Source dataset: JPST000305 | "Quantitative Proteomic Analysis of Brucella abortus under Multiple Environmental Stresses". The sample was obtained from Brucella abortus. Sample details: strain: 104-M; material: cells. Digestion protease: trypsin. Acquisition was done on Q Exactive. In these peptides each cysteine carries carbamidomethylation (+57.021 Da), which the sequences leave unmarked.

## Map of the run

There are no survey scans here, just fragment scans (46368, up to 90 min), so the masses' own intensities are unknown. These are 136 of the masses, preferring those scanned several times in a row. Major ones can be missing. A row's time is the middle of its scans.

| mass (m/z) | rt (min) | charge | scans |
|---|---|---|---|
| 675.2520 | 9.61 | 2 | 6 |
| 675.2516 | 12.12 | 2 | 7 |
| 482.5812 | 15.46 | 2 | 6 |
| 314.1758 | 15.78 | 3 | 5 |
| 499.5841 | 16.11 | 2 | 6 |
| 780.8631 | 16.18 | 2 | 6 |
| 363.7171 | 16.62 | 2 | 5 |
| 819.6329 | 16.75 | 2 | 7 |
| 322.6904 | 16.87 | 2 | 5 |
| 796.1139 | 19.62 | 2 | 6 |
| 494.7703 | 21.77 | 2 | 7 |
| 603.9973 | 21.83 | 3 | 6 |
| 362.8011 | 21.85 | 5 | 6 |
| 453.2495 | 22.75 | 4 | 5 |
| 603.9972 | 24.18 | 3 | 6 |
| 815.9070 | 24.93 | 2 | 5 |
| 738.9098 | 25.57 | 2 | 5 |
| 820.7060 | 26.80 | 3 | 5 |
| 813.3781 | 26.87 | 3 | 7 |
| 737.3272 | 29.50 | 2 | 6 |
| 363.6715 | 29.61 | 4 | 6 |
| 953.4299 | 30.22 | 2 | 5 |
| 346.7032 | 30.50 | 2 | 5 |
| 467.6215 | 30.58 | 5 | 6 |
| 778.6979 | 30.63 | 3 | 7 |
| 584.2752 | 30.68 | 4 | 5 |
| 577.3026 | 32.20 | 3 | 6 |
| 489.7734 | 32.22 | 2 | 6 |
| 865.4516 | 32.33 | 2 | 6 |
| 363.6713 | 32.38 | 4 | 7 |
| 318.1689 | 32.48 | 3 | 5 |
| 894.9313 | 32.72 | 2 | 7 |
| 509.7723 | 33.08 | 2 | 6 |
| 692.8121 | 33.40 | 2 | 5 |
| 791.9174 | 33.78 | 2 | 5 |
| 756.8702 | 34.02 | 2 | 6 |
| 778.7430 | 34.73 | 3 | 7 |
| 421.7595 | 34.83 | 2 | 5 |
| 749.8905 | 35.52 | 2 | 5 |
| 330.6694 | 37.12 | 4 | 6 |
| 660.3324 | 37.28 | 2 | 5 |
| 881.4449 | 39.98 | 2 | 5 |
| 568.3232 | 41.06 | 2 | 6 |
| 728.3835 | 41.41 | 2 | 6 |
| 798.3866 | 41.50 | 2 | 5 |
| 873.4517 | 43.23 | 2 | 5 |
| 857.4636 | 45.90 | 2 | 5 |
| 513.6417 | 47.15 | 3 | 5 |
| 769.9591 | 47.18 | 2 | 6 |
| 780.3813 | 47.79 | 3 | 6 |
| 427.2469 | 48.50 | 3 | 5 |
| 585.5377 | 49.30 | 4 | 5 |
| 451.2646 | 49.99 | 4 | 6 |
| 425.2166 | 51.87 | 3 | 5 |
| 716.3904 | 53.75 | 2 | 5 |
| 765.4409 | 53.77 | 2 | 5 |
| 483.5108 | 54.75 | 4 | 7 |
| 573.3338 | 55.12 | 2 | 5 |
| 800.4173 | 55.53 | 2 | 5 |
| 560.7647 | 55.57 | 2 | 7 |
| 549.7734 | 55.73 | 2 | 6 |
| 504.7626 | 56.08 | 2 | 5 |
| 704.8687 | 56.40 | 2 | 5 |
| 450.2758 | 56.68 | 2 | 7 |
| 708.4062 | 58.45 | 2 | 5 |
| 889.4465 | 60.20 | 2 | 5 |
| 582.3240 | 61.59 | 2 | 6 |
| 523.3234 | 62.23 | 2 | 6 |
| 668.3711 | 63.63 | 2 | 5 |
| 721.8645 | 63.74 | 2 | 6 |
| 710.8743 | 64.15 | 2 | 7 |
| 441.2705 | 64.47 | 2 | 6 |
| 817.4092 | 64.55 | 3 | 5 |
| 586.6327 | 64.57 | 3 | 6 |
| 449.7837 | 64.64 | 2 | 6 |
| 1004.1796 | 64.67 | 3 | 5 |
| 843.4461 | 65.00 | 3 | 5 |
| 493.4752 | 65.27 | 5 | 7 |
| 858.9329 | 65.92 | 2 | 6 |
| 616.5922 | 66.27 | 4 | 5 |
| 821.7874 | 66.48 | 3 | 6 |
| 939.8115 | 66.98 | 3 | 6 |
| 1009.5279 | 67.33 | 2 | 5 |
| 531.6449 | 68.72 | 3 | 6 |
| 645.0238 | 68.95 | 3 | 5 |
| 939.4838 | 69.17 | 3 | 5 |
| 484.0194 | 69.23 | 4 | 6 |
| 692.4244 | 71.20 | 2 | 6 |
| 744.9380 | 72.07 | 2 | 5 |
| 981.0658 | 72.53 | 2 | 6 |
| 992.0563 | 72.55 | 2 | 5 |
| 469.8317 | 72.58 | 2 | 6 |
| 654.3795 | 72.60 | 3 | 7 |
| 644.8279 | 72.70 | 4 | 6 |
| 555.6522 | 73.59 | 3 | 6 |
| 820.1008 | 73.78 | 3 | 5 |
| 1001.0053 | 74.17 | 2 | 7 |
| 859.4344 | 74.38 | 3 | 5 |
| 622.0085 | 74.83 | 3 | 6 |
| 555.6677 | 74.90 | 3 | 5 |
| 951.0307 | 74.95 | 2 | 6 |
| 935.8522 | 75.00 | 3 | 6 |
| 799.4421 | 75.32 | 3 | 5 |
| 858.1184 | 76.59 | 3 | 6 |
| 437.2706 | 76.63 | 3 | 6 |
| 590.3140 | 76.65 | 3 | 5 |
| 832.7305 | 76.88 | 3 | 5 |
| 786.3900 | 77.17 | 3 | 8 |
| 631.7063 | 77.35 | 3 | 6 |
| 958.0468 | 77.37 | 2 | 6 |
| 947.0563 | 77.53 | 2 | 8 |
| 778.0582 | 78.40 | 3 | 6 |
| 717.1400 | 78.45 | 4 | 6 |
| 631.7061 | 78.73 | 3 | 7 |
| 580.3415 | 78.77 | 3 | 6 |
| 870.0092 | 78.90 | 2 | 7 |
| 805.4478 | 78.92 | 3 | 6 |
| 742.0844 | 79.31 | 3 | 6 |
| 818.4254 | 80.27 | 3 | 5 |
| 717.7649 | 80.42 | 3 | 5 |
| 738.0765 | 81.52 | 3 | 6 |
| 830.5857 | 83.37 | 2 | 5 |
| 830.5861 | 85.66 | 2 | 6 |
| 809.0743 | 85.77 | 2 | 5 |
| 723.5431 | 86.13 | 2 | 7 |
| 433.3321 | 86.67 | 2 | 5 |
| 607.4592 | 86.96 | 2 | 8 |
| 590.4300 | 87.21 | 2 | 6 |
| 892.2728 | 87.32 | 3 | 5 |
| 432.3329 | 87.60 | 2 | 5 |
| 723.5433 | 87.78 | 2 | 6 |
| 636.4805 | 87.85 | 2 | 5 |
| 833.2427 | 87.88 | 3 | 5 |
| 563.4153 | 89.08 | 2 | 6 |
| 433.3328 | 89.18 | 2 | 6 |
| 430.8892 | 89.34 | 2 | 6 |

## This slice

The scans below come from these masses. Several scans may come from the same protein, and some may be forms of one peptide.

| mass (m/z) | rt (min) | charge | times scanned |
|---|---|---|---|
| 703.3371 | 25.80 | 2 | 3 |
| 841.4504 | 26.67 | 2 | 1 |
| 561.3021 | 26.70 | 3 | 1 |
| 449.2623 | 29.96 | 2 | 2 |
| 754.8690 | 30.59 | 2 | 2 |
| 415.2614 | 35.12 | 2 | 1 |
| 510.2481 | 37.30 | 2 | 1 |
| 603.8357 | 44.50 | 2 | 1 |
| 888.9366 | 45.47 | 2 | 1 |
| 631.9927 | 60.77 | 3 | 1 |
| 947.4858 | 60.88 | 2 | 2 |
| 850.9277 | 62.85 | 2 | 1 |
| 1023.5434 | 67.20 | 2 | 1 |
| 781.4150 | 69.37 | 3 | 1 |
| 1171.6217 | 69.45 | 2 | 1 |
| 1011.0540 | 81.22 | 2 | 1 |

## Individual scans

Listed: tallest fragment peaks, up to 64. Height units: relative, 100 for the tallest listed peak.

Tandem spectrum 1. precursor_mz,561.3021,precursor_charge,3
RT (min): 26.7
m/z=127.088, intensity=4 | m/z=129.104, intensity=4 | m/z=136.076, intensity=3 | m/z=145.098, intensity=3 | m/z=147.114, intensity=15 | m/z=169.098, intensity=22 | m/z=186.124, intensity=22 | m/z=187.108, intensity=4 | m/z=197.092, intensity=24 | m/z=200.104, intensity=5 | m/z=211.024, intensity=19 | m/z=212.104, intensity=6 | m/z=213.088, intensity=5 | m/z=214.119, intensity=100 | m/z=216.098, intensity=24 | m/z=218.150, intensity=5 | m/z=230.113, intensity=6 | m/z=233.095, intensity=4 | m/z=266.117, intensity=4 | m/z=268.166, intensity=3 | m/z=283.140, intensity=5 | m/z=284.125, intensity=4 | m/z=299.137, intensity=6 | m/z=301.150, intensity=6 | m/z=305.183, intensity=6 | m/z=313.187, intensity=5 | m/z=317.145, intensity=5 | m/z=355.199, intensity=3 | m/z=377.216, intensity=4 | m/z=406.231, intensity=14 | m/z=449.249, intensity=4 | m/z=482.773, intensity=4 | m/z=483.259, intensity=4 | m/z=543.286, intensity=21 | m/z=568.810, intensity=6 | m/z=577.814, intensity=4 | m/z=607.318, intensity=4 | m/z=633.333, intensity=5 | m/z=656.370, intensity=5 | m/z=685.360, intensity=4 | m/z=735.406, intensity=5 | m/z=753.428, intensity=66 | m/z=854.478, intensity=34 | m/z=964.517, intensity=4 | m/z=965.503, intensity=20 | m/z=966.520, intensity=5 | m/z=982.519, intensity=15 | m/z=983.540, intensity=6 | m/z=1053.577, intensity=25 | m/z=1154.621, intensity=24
ID: VNVSQTAQTPLHTSAK
Chance of being right: 99%
Could also be: none
Fragment annotation: 129.104: y1-H2O, 147.114: y1, 169.098: int. VS-H2O, 186.124: a2, 187.108: int. VS, 197.092: b2-NH3, 200.104: int. AQ, 212.104: int. QT-H2O, 214.119: b2, 216.098: int. SQ, 218.150: y2, 230.113: int. QT, 283.140: int. NVS-H2O, 299.137: int. SQT-H2O, 301.150: int. NVS, 305.183: y3, 313.187: b3, 317.145: int. SQT, 377.216: y7^2, 406.231: y4, 449.249: int. TPLH, 483.259: y9-NH3^2, 543.286: y5, 568.810: y11-H2O^2, 577.814: y11^2, 607.318: int. PLHTSA, 633.333: y12-NH3^2, 656.370: y6, 685.360: y13^2, 753.428: y7, 854.478: y8, 964.517: y9-H2O, 965.503: y9-NH3, 1053.577: y10, 1154.621: y11

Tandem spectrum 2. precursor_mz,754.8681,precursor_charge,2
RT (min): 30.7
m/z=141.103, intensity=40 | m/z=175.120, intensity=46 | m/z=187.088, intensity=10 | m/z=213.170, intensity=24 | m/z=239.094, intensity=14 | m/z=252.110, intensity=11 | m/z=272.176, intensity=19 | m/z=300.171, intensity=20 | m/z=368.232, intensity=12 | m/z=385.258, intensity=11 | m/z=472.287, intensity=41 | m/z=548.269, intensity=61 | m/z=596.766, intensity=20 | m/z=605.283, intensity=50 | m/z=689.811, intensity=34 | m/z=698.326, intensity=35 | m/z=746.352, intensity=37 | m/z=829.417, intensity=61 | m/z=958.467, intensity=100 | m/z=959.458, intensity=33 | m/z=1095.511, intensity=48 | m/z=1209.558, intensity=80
ID: IWNHENNESPLR
Chance of being right: 99%
Could also be: none
Fragment annotation: 175.120: y1, 252.110: int. NH, 272.176: a2, 300.171: b2, 368.232: y3-NH3, 385.258: y3, 472.287: y4, 548.269: y9^2, 596.766: y10-NH3^2, 605.283: y10^2, 689.811: y11-NH3^2, 698.326: y11^2, 746.352: parent-NH3^2, 829.417: y7, 958.467: y8, 1095.511: y9, 1209.558: y10

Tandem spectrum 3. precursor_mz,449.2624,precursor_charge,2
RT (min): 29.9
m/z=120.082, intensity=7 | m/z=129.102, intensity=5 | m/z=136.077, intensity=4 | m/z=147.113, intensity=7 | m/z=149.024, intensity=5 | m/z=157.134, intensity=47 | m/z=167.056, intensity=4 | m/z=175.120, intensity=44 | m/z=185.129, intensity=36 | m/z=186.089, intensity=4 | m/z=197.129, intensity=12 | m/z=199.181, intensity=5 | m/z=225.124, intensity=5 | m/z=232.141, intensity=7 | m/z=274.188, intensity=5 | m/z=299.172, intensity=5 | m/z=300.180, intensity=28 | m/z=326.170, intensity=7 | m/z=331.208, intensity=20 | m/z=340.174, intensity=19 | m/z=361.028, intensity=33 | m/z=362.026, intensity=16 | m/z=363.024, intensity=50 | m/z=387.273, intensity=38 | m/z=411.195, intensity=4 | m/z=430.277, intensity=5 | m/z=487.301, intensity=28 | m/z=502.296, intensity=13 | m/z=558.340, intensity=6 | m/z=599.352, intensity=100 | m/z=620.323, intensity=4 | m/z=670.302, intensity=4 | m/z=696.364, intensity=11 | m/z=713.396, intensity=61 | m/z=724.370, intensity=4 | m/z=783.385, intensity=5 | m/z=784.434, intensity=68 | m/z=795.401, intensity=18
ID: unidentified

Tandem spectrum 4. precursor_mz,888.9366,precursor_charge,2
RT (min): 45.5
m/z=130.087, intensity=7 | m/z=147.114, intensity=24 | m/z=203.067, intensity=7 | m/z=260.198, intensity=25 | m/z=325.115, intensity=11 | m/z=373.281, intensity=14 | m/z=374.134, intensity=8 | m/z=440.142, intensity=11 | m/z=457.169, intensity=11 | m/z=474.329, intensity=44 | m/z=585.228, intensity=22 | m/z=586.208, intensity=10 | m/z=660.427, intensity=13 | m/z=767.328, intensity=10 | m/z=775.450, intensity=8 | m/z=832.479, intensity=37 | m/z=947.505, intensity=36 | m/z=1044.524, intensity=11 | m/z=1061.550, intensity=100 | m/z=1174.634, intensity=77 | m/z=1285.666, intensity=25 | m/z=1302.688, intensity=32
ID: DSNGTQLNDGDSVTLIK
Chance of being right: 99%
Could also be: none
Fragment annotation: 130.087: y1-NH3, 147.114: y1, 203.067: b2, 260.198: y2, 373.281: y3, 374.134: b4, 457.169: b5-H2O, 474.329: y4, 585.228: b6-H2O, 586.208: b6-NH3, 660.427: y6, 775.450: y7, 832.479: y8, 947.505: y9, 1044.524: y10-NH3, 1061.550: y10, 1174.634: y11, 1285.666: y12-NH3, 1302.688: y12

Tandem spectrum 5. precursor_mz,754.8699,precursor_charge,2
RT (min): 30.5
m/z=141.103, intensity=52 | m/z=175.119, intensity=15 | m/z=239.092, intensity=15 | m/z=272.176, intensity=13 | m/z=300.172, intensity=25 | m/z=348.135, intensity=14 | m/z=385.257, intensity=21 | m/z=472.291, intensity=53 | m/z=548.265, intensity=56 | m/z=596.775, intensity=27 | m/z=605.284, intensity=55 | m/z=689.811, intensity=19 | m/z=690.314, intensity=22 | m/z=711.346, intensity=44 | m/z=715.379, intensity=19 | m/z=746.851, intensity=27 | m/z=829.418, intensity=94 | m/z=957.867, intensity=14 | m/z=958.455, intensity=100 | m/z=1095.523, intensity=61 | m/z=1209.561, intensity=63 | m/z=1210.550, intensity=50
The same precursor as scan 2 and at about the same time. The peaks in common include that scan's y3, y4, y7, y8, y9, y9^2, y10 and y10^2.
ID: IWNHENNESPLR
Chance of being right: 99%
Could also be: none
Fragment annotation: 175.119: y1, 272.176: a2, 300.172: b2, 385.257: y3, 472.291: y4, 548.265: y9^2, 596.775: y10-NH3^2, 605.284: y10^2, 689.811: y11-NH3^2, 690.314: y11-NH3^2 iso1, 715.379: y6, 829.418: y7, 958.455: y8, 1095.523: y9, 1209.561: y10

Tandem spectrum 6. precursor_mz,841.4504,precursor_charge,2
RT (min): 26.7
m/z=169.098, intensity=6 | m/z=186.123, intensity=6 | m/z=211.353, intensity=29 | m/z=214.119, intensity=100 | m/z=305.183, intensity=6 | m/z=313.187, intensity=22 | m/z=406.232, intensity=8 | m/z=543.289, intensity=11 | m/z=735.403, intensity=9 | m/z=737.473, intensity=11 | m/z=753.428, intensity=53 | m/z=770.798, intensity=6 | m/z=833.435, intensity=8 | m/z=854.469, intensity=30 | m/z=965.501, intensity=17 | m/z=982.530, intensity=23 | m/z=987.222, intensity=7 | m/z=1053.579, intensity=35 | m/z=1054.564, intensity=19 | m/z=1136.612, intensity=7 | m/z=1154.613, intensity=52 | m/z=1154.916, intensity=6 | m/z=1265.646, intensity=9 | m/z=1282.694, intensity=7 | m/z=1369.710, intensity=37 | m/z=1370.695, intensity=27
The same neutral mass as scan 1, at another charge and at about the same time. The peaks in common include scan 1's b3, y3, y4, y5, y7, y8, y10 and y11.
ID: VNVSQTAQTPLHTSAK
Chance of being right: 99%
Could also be: none
Fragment annotation: 186.123: a2, 214.119: b2, 305.183: y3, 313.187: b3, 406.232: y4, 543.289: y5, 735.403: y7-H2O, 753.428: y7, 854.469: y8, 965.501: y9-NH3, 982.530: y9, 1053.579: y10, 1136.612: y11-H2O, 1154.613: y11, 1265.646: y12-NH3, 1282.694: y12, 1369.710: y13

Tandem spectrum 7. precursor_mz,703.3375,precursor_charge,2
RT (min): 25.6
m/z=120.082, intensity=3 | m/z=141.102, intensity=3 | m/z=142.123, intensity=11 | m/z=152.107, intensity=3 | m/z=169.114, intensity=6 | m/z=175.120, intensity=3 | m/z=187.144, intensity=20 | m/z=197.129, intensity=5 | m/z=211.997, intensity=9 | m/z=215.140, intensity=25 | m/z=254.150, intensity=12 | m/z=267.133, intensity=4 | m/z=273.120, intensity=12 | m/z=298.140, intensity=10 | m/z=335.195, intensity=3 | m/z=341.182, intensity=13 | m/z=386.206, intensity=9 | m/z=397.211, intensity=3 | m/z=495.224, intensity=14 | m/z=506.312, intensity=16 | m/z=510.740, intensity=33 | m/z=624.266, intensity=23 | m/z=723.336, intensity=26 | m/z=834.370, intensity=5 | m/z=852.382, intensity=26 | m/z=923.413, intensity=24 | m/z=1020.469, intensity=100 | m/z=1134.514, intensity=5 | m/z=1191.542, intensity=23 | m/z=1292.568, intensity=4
ID: LTGNPAEVECSTK
Chance of being right: 99%
Could also be: none
Fragment annotation: 187.144: a2, 197.129: b2-H2O, 215.140: b2, 254.150: b3-H2O, 273.120: int. TGN, 298.140: int. PAE, 335.195: y3, 386.206: b4, 397.211: int. PAEV, 495.224: y4, 510.740: y9^2, 624.266: y5, 723.336: y6, 834.370: y7-H2O, 852.382: y7, 923.413: y8, 1020.469: y9, 1134.514: y10, 1191.542: y11, 1292.568: y12

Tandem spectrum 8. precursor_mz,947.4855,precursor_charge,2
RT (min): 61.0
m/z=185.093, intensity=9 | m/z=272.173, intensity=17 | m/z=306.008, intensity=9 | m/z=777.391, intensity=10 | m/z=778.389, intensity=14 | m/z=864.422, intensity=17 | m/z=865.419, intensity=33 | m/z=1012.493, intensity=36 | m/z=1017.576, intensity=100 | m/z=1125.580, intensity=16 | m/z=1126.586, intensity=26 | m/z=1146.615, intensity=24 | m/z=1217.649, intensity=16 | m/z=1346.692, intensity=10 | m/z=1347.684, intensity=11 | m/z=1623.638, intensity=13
ID: TVPSYEAEPVYIDALAR
Chance of being right: 90%
Could also be: none
Fragment annotation: 185.093: int. PS, 1017.576: y9, 1146.615: y10, 1217.649: y11, 1346.692: y12, 1347.684: y12 iso1

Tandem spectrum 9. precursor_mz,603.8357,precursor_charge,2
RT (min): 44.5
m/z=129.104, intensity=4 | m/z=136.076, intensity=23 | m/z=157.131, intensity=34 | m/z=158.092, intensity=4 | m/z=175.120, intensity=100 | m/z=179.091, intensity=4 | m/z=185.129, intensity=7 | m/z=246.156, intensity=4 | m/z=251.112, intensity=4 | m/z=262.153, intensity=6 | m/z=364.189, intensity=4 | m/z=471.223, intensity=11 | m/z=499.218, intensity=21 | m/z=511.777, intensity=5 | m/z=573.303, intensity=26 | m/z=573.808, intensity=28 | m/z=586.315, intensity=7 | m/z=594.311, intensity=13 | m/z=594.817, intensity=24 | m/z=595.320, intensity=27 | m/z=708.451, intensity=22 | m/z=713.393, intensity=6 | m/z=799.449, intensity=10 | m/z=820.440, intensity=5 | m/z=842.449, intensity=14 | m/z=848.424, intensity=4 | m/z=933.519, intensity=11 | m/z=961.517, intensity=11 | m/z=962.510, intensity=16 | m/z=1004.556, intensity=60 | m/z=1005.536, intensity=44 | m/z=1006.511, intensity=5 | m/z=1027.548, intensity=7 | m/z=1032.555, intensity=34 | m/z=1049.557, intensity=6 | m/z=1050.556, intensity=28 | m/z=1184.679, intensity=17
ID: no peptide assigned

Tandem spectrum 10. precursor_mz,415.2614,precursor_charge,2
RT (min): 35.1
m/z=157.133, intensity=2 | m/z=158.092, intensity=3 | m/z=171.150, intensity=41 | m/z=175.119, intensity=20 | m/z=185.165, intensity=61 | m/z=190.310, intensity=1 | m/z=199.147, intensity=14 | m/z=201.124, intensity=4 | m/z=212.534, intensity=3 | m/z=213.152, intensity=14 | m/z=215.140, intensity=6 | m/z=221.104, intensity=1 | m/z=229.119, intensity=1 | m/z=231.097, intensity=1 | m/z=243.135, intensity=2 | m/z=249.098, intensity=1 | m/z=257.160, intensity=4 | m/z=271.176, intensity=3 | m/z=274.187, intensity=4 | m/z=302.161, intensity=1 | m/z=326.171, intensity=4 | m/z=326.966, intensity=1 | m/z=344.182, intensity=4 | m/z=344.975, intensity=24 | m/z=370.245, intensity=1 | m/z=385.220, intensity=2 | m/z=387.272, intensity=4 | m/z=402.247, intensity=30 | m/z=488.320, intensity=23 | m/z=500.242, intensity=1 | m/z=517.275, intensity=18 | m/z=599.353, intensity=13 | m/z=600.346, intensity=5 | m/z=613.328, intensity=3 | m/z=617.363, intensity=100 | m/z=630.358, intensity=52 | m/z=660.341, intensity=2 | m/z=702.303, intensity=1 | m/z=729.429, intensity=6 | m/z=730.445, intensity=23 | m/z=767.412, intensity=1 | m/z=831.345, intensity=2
ID: VIETLVR
Chance of being right: 99%
Could also be: none
Fragment annotation: 158.092: y1-NH3, 175.119: y1, 185.165: a2, 215.140: int. TL, 231.097: int. ET, 243.135: int. IE, 257.160: y2-NH3, 274.187: y2, 326.171: int. IET-H2O, 344.182: int. IET, 370.245: y3-NH3, 387.272: y3, 488.320: y4, 599.353: y5-H2O, 617.363: y5, 730.445: y6
Probable second peptide in the scan: VVLDGGLR [z=2] - 402.247: y4, 517.275: y5, 630.358: y6, 729.429: y7

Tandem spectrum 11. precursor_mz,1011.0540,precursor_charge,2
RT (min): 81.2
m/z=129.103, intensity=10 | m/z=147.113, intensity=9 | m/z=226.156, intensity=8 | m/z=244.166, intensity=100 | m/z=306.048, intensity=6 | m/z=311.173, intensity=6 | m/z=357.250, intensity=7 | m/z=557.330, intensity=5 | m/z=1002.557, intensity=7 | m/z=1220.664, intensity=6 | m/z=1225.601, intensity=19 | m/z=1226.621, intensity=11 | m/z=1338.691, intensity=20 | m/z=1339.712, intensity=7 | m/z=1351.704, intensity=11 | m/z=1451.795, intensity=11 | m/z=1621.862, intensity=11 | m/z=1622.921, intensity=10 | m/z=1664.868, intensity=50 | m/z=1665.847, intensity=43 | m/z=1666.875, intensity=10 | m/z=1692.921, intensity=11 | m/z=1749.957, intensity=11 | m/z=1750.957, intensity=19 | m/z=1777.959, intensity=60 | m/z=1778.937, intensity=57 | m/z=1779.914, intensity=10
ID: VN(deam)VSQTAQTPLHTSAKLPK
Chance of being right: 50%
Could also be: none
Fragment annotation: 129.103: y1-H2O, 147.113: y1, 226.156: y2-H2O, 244.166: y2, 357.250: y3, 1664.868: b16, 1749.957: a17, 1750.957: a17 iso1, 1777.959: b17

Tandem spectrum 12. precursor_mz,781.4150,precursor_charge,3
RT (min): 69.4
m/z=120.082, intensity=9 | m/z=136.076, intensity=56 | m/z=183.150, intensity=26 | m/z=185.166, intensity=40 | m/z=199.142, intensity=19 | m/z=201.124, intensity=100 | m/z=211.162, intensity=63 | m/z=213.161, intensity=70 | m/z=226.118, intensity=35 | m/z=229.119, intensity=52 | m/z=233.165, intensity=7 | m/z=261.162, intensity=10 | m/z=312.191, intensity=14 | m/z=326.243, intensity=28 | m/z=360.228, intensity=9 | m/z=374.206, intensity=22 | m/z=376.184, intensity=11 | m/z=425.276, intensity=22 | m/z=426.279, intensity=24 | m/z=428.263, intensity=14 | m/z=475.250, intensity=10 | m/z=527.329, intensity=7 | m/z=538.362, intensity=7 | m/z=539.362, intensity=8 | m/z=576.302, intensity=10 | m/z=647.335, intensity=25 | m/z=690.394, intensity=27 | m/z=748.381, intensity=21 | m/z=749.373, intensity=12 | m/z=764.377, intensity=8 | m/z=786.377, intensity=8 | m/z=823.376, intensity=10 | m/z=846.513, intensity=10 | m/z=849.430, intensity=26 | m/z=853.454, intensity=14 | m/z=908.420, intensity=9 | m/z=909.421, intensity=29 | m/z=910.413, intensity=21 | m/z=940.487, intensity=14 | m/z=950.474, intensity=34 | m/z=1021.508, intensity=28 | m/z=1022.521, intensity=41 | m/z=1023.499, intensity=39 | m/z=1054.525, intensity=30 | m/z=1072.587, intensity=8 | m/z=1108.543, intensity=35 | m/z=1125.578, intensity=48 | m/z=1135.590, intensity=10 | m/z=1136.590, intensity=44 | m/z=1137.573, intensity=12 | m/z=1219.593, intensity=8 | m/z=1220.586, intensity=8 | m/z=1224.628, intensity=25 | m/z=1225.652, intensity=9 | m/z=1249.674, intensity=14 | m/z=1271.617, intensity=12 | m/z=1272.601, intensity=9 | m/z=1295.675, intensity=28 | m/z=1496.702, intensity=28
ID: IVIFPLYPQYSATTTATVNDK
Chance of being right: 99%
Could also be: none
Fragment annotation: 120.082: immonium F, 136.076: immonium Y, 185.166: a2, 213.161: b2, 229.119: y4-H2O^2, 326.243: b3, 360.228: int. VIF, 374.206: int. PLY, 376.184: y3, 475.250: y4, 576.302: y5, 647.335: y6, 748.381: y7, 846.513: b7, 849.430: y8, 950.474: y9, 1021.508: y10, 1108.543: y11, 1271.617: y12, 1496.702: y14

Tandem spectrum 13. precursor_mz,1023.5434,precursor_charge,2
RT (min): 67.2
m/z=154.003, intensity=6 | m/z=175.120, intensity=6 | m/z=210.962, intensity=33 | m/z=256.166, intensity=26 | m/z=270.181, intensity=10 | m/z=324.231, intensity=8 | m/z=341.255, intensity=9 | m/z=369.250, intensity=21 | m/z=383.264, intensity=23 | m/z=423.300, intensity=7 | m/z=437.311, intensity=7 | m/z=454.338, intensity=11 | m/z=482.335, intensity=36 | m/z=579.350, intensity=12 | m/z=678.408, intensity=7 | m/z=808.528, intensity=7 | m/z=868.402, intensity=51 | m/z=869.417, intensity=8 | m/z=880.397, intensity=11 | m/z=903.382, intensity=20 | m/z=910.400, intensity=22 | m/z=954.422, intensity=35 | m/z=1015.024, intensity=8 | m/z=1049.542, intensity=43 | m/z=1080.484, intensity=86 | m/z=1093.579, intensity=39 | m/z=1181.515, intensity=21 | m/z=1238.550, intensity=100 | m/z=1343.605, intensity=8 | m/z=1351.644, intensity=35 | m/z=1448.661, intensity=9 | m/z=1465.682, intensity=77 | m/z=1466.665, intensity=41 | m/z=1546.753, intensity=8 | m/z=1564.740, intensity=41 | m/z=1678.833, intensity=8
ID: VGVLLVNLGTPDGTSYGPMR
Chance of being right: 99%
Could also be: none
Fragment annotation: 175.120: y1, 256.166: b3, 270.181: int. GVL, 341.255: a4, 369.250: b4, 383.264: int. GVLL, 454.338: a5, 482.335: b5, 678.408: b7-NH3, 808.528: b8, 868.402: y8, 1015.024: parent-NH3^2, 1080.484: y10, 1181.515: y11, 1238.550: y12, 1351.644: y13, 1448.661: y14-NH3, 1465.682: y14, 1546.753: y15-H2O, 1564.740: y15

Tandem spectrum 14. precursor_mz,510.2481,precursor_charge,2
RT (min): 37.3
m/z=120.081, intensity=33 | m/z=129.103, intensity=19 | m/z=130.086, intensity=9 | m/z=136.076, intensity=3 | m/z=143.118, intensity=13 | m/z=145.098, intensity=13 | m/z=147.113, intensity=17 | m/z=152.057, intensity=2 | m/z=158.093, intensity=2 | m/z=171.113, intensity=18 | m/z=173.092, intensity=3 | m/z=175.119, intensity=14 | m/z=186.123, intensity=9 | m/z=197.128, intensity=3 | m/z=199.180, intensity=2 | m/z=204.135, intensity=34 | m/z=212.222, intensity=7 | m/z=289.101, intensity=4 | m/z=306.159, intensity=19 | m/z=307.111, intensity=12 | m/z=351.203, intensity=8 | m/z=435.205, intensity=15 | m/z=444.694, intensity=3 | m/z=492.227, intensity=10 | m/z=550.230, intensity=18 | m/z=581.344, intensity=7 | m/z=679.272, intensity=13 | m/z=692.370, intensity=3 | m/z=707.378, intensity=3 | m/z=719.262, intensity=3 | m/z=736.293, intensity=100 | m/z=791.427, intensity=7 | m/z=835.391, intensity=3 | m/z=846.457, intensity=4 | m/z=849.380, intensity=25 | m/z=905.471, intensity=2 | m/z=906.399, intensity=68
ID: LGLGEDEMR
Chance of being right: 99%
Could also be: none
Fragment annotation: 143.118: a2, 158.093: y1-NH3, 171.113: b2, 175.119: y1, 306.159: y2, 435.205: y3, 444.694: y8-H2O^2, 550.230: y4, 679.272: y5, 719.262: y6-NH3, 736.293: y6, 849.380: y7, 906.399: y8

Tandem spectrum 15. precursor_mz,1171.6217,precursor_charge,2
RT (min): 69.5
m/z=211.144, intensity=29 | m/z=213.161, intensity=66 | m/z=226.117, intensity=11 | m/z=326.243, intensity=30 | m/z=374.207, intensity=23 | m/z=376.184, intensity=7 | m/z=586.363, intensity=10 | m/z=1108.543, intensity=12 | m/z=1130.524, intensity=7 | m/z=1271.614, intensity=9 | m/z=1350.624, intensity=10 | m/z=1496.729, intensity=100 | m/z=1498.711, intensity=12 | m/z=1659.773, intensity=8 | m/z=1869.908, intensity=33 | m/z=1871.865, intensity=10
Same neutral mass as scan 12, in a different charge state and at about the same time. Shared peaks include that scan's b2, b3, y3, y11, y12 and y14.
ID: IVIFPLYPQYSATTTATVNDK
Chance of being right: 90%
Could also be: none
Fragment annotation: 211.144: int. PL, 213.161: b2, 226.117: int. PQ, 326.243: b3, 374.207: int. PLY, 376.184: y3, 1108.543: y11, 1271.614: y12, 1496.729: y14, 1659.773: y15, 1869.908: y17

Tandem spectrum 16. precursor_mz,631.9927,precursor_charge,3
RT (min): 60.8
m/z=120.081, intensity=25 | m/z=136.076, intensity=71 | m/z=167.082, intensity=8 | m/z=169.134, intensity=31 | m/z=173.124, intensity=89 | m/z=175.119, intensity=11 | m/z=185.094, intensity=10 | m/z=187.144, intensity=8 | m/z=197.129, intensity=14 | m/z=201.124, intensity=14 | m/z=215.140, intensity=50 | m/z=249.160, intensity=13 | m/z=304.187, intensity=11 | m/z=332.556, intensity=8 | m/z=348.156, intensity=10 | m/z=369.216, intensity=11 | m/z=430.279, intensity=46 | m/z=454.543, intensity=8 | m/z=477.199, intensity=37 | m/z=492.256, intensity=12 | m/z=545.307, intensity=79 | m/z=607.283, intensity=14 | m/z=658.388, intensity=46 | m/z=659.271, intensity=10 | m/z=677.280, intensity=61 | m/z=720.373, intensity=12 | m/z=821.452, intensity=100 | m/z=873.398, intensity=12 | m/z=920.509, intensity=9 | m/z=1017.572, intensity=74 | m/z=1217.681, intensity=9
ID: TVPSYEAEPVYIDALAR
Chance of being right: 99%
Could also be: none
Fragment annotation: 136.076: immonium Y, 167.082: int. PS-H2O, 169.134: int. VP-CO, 175.119: y1, 185.094: int. PS, 197.129: int. VP, 201.124: b2, 348.156: int. PSY, 430.279: y4, 477.199: int. PSYE, 545.307: y5, 658.388: y6, 677.280: int. PSYEAE, 821.452: y7, 920.509: y8, 1017.572: y9

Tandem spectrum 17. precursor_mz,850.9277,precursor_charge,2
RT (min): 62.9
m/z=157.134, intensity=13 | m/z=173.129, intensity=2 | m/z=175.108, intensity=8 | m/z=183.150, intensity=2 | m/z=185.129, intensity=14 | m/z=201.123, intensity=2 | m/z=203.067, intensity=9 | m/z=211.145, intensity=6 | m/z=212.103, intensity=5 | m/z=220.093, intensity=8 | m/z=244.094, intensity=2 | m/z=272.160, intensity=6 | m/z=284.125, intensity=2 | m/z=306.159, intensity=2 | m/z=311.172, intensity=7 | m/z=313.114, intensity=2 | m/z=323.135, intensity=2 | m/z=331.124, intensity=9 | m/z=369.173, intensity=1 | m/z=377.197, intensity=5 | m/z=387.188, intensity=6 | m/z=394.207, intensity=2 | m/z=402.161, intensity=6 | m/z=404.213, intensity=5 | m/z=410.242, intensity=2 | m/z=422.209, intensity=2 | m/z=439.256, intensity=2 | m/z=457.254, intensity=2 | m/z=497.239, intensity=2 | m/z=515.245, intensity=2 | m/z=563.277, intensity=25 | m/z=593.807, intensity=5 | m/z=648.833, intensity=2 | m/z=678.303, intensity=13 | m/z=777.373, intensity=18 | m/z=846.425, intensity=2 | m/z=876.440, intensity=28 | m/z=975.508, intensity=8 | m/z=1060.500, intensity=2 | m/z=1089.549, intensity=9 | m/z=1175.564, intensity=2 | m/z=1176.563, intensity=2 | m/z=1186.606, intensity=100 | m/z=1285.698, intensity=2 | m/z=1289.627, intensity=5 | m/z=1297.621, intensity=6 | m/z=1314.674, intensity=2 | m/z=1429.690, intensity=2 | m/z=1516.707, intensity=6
ID: ALSDQPNVVVDWAMR
Chance of being right: 99%
Could also be: none
Fragment annotation: 157.134: a2, 173.129: int. LS-CO, 185.129: b2, 201.123: int. LS, 203.067: int. SD, 212.103: int. PN, 244.094: int. DQ, 272.160: b3, 306.159: y2, 311.172: int. PNV, 313.114: int. SDQ-H2O, 331.124: int. SDQ, 369.173: b4-H2O, 377.197: y3, 387.188: b4, 410.242: int. PNVV, 497.239: b5-H2O, 515.245: b5, 563.277: y4, 593.807: y10^2, 648.833: y11-H2O^2, 678.303: y5, 777.373: y6, 876.440: y7, 975.508: y8, 1089.549: y9, 1186.606: y10, 1314.674: y11, 1429.690: y12

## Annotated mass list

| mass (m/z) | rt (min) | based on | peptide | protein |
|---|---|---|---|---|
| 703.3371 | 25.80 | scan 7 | LTGNPAEVECSTK | phnA |
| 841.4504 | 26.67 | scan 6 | VNVSQTAQTPLHTSAK | hemH |
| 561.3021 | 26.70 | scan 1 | VNVSQTAQTPLHTSAK | hemH |
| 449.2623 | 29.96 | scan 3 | unlabelled | - |
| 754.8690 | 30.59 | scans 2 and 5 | IWNHENNESPLR | hemH |
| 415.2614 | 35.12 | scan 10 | VIETLVR | hemH |
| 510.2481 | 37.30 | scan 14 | LGLGEDEMR | hemH |
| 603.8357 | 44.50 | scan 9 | unlabelled | - |
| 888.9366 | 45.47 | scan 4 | DSNGTQLNDGDSVTLIK | phnA |
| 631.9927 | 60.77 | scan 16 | TVPSYEAEPVYIDALAR | hemH |
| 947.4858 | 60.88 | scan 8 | TVPSYEAEPVYIDALAR | hemH |
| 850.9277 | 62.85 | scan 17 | ALSDQPNVVVDWAMR | hemH |
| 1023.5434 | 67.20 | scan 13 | VGVLLVNLGTPDGTSYGPMR | hemH |
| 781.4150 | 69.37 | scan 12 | IVIFPLYPQYSATTTATVNDK | hemH |
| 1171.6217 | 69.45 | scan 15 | IVIFPLYPQYSATTTATVNDK | hemH |
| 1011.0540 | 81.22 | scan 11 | VN(deam)VSQTAQTPLHTSAKLPK (uncertain) | hemH, if the peptide is right |

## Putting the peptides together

- Scans 1, 2, 5, 6, 8, 10, 12, 13, 14, 15, 16 and 17: 8 peptides of Ferrochelatase (hemH, P0A3D8). These scans cover residues 9-24, 28-47, 90-101, 114-128, 149-169, 185-201, 250-258 and 339-345 of its 352 residues. Scan 11 may belong here too.
- Scans 4 and 7: 2 peptides of PhnA protein (phnA, Q57C48). These scans cover residues 8-24 and 46-58 of its 73 residues.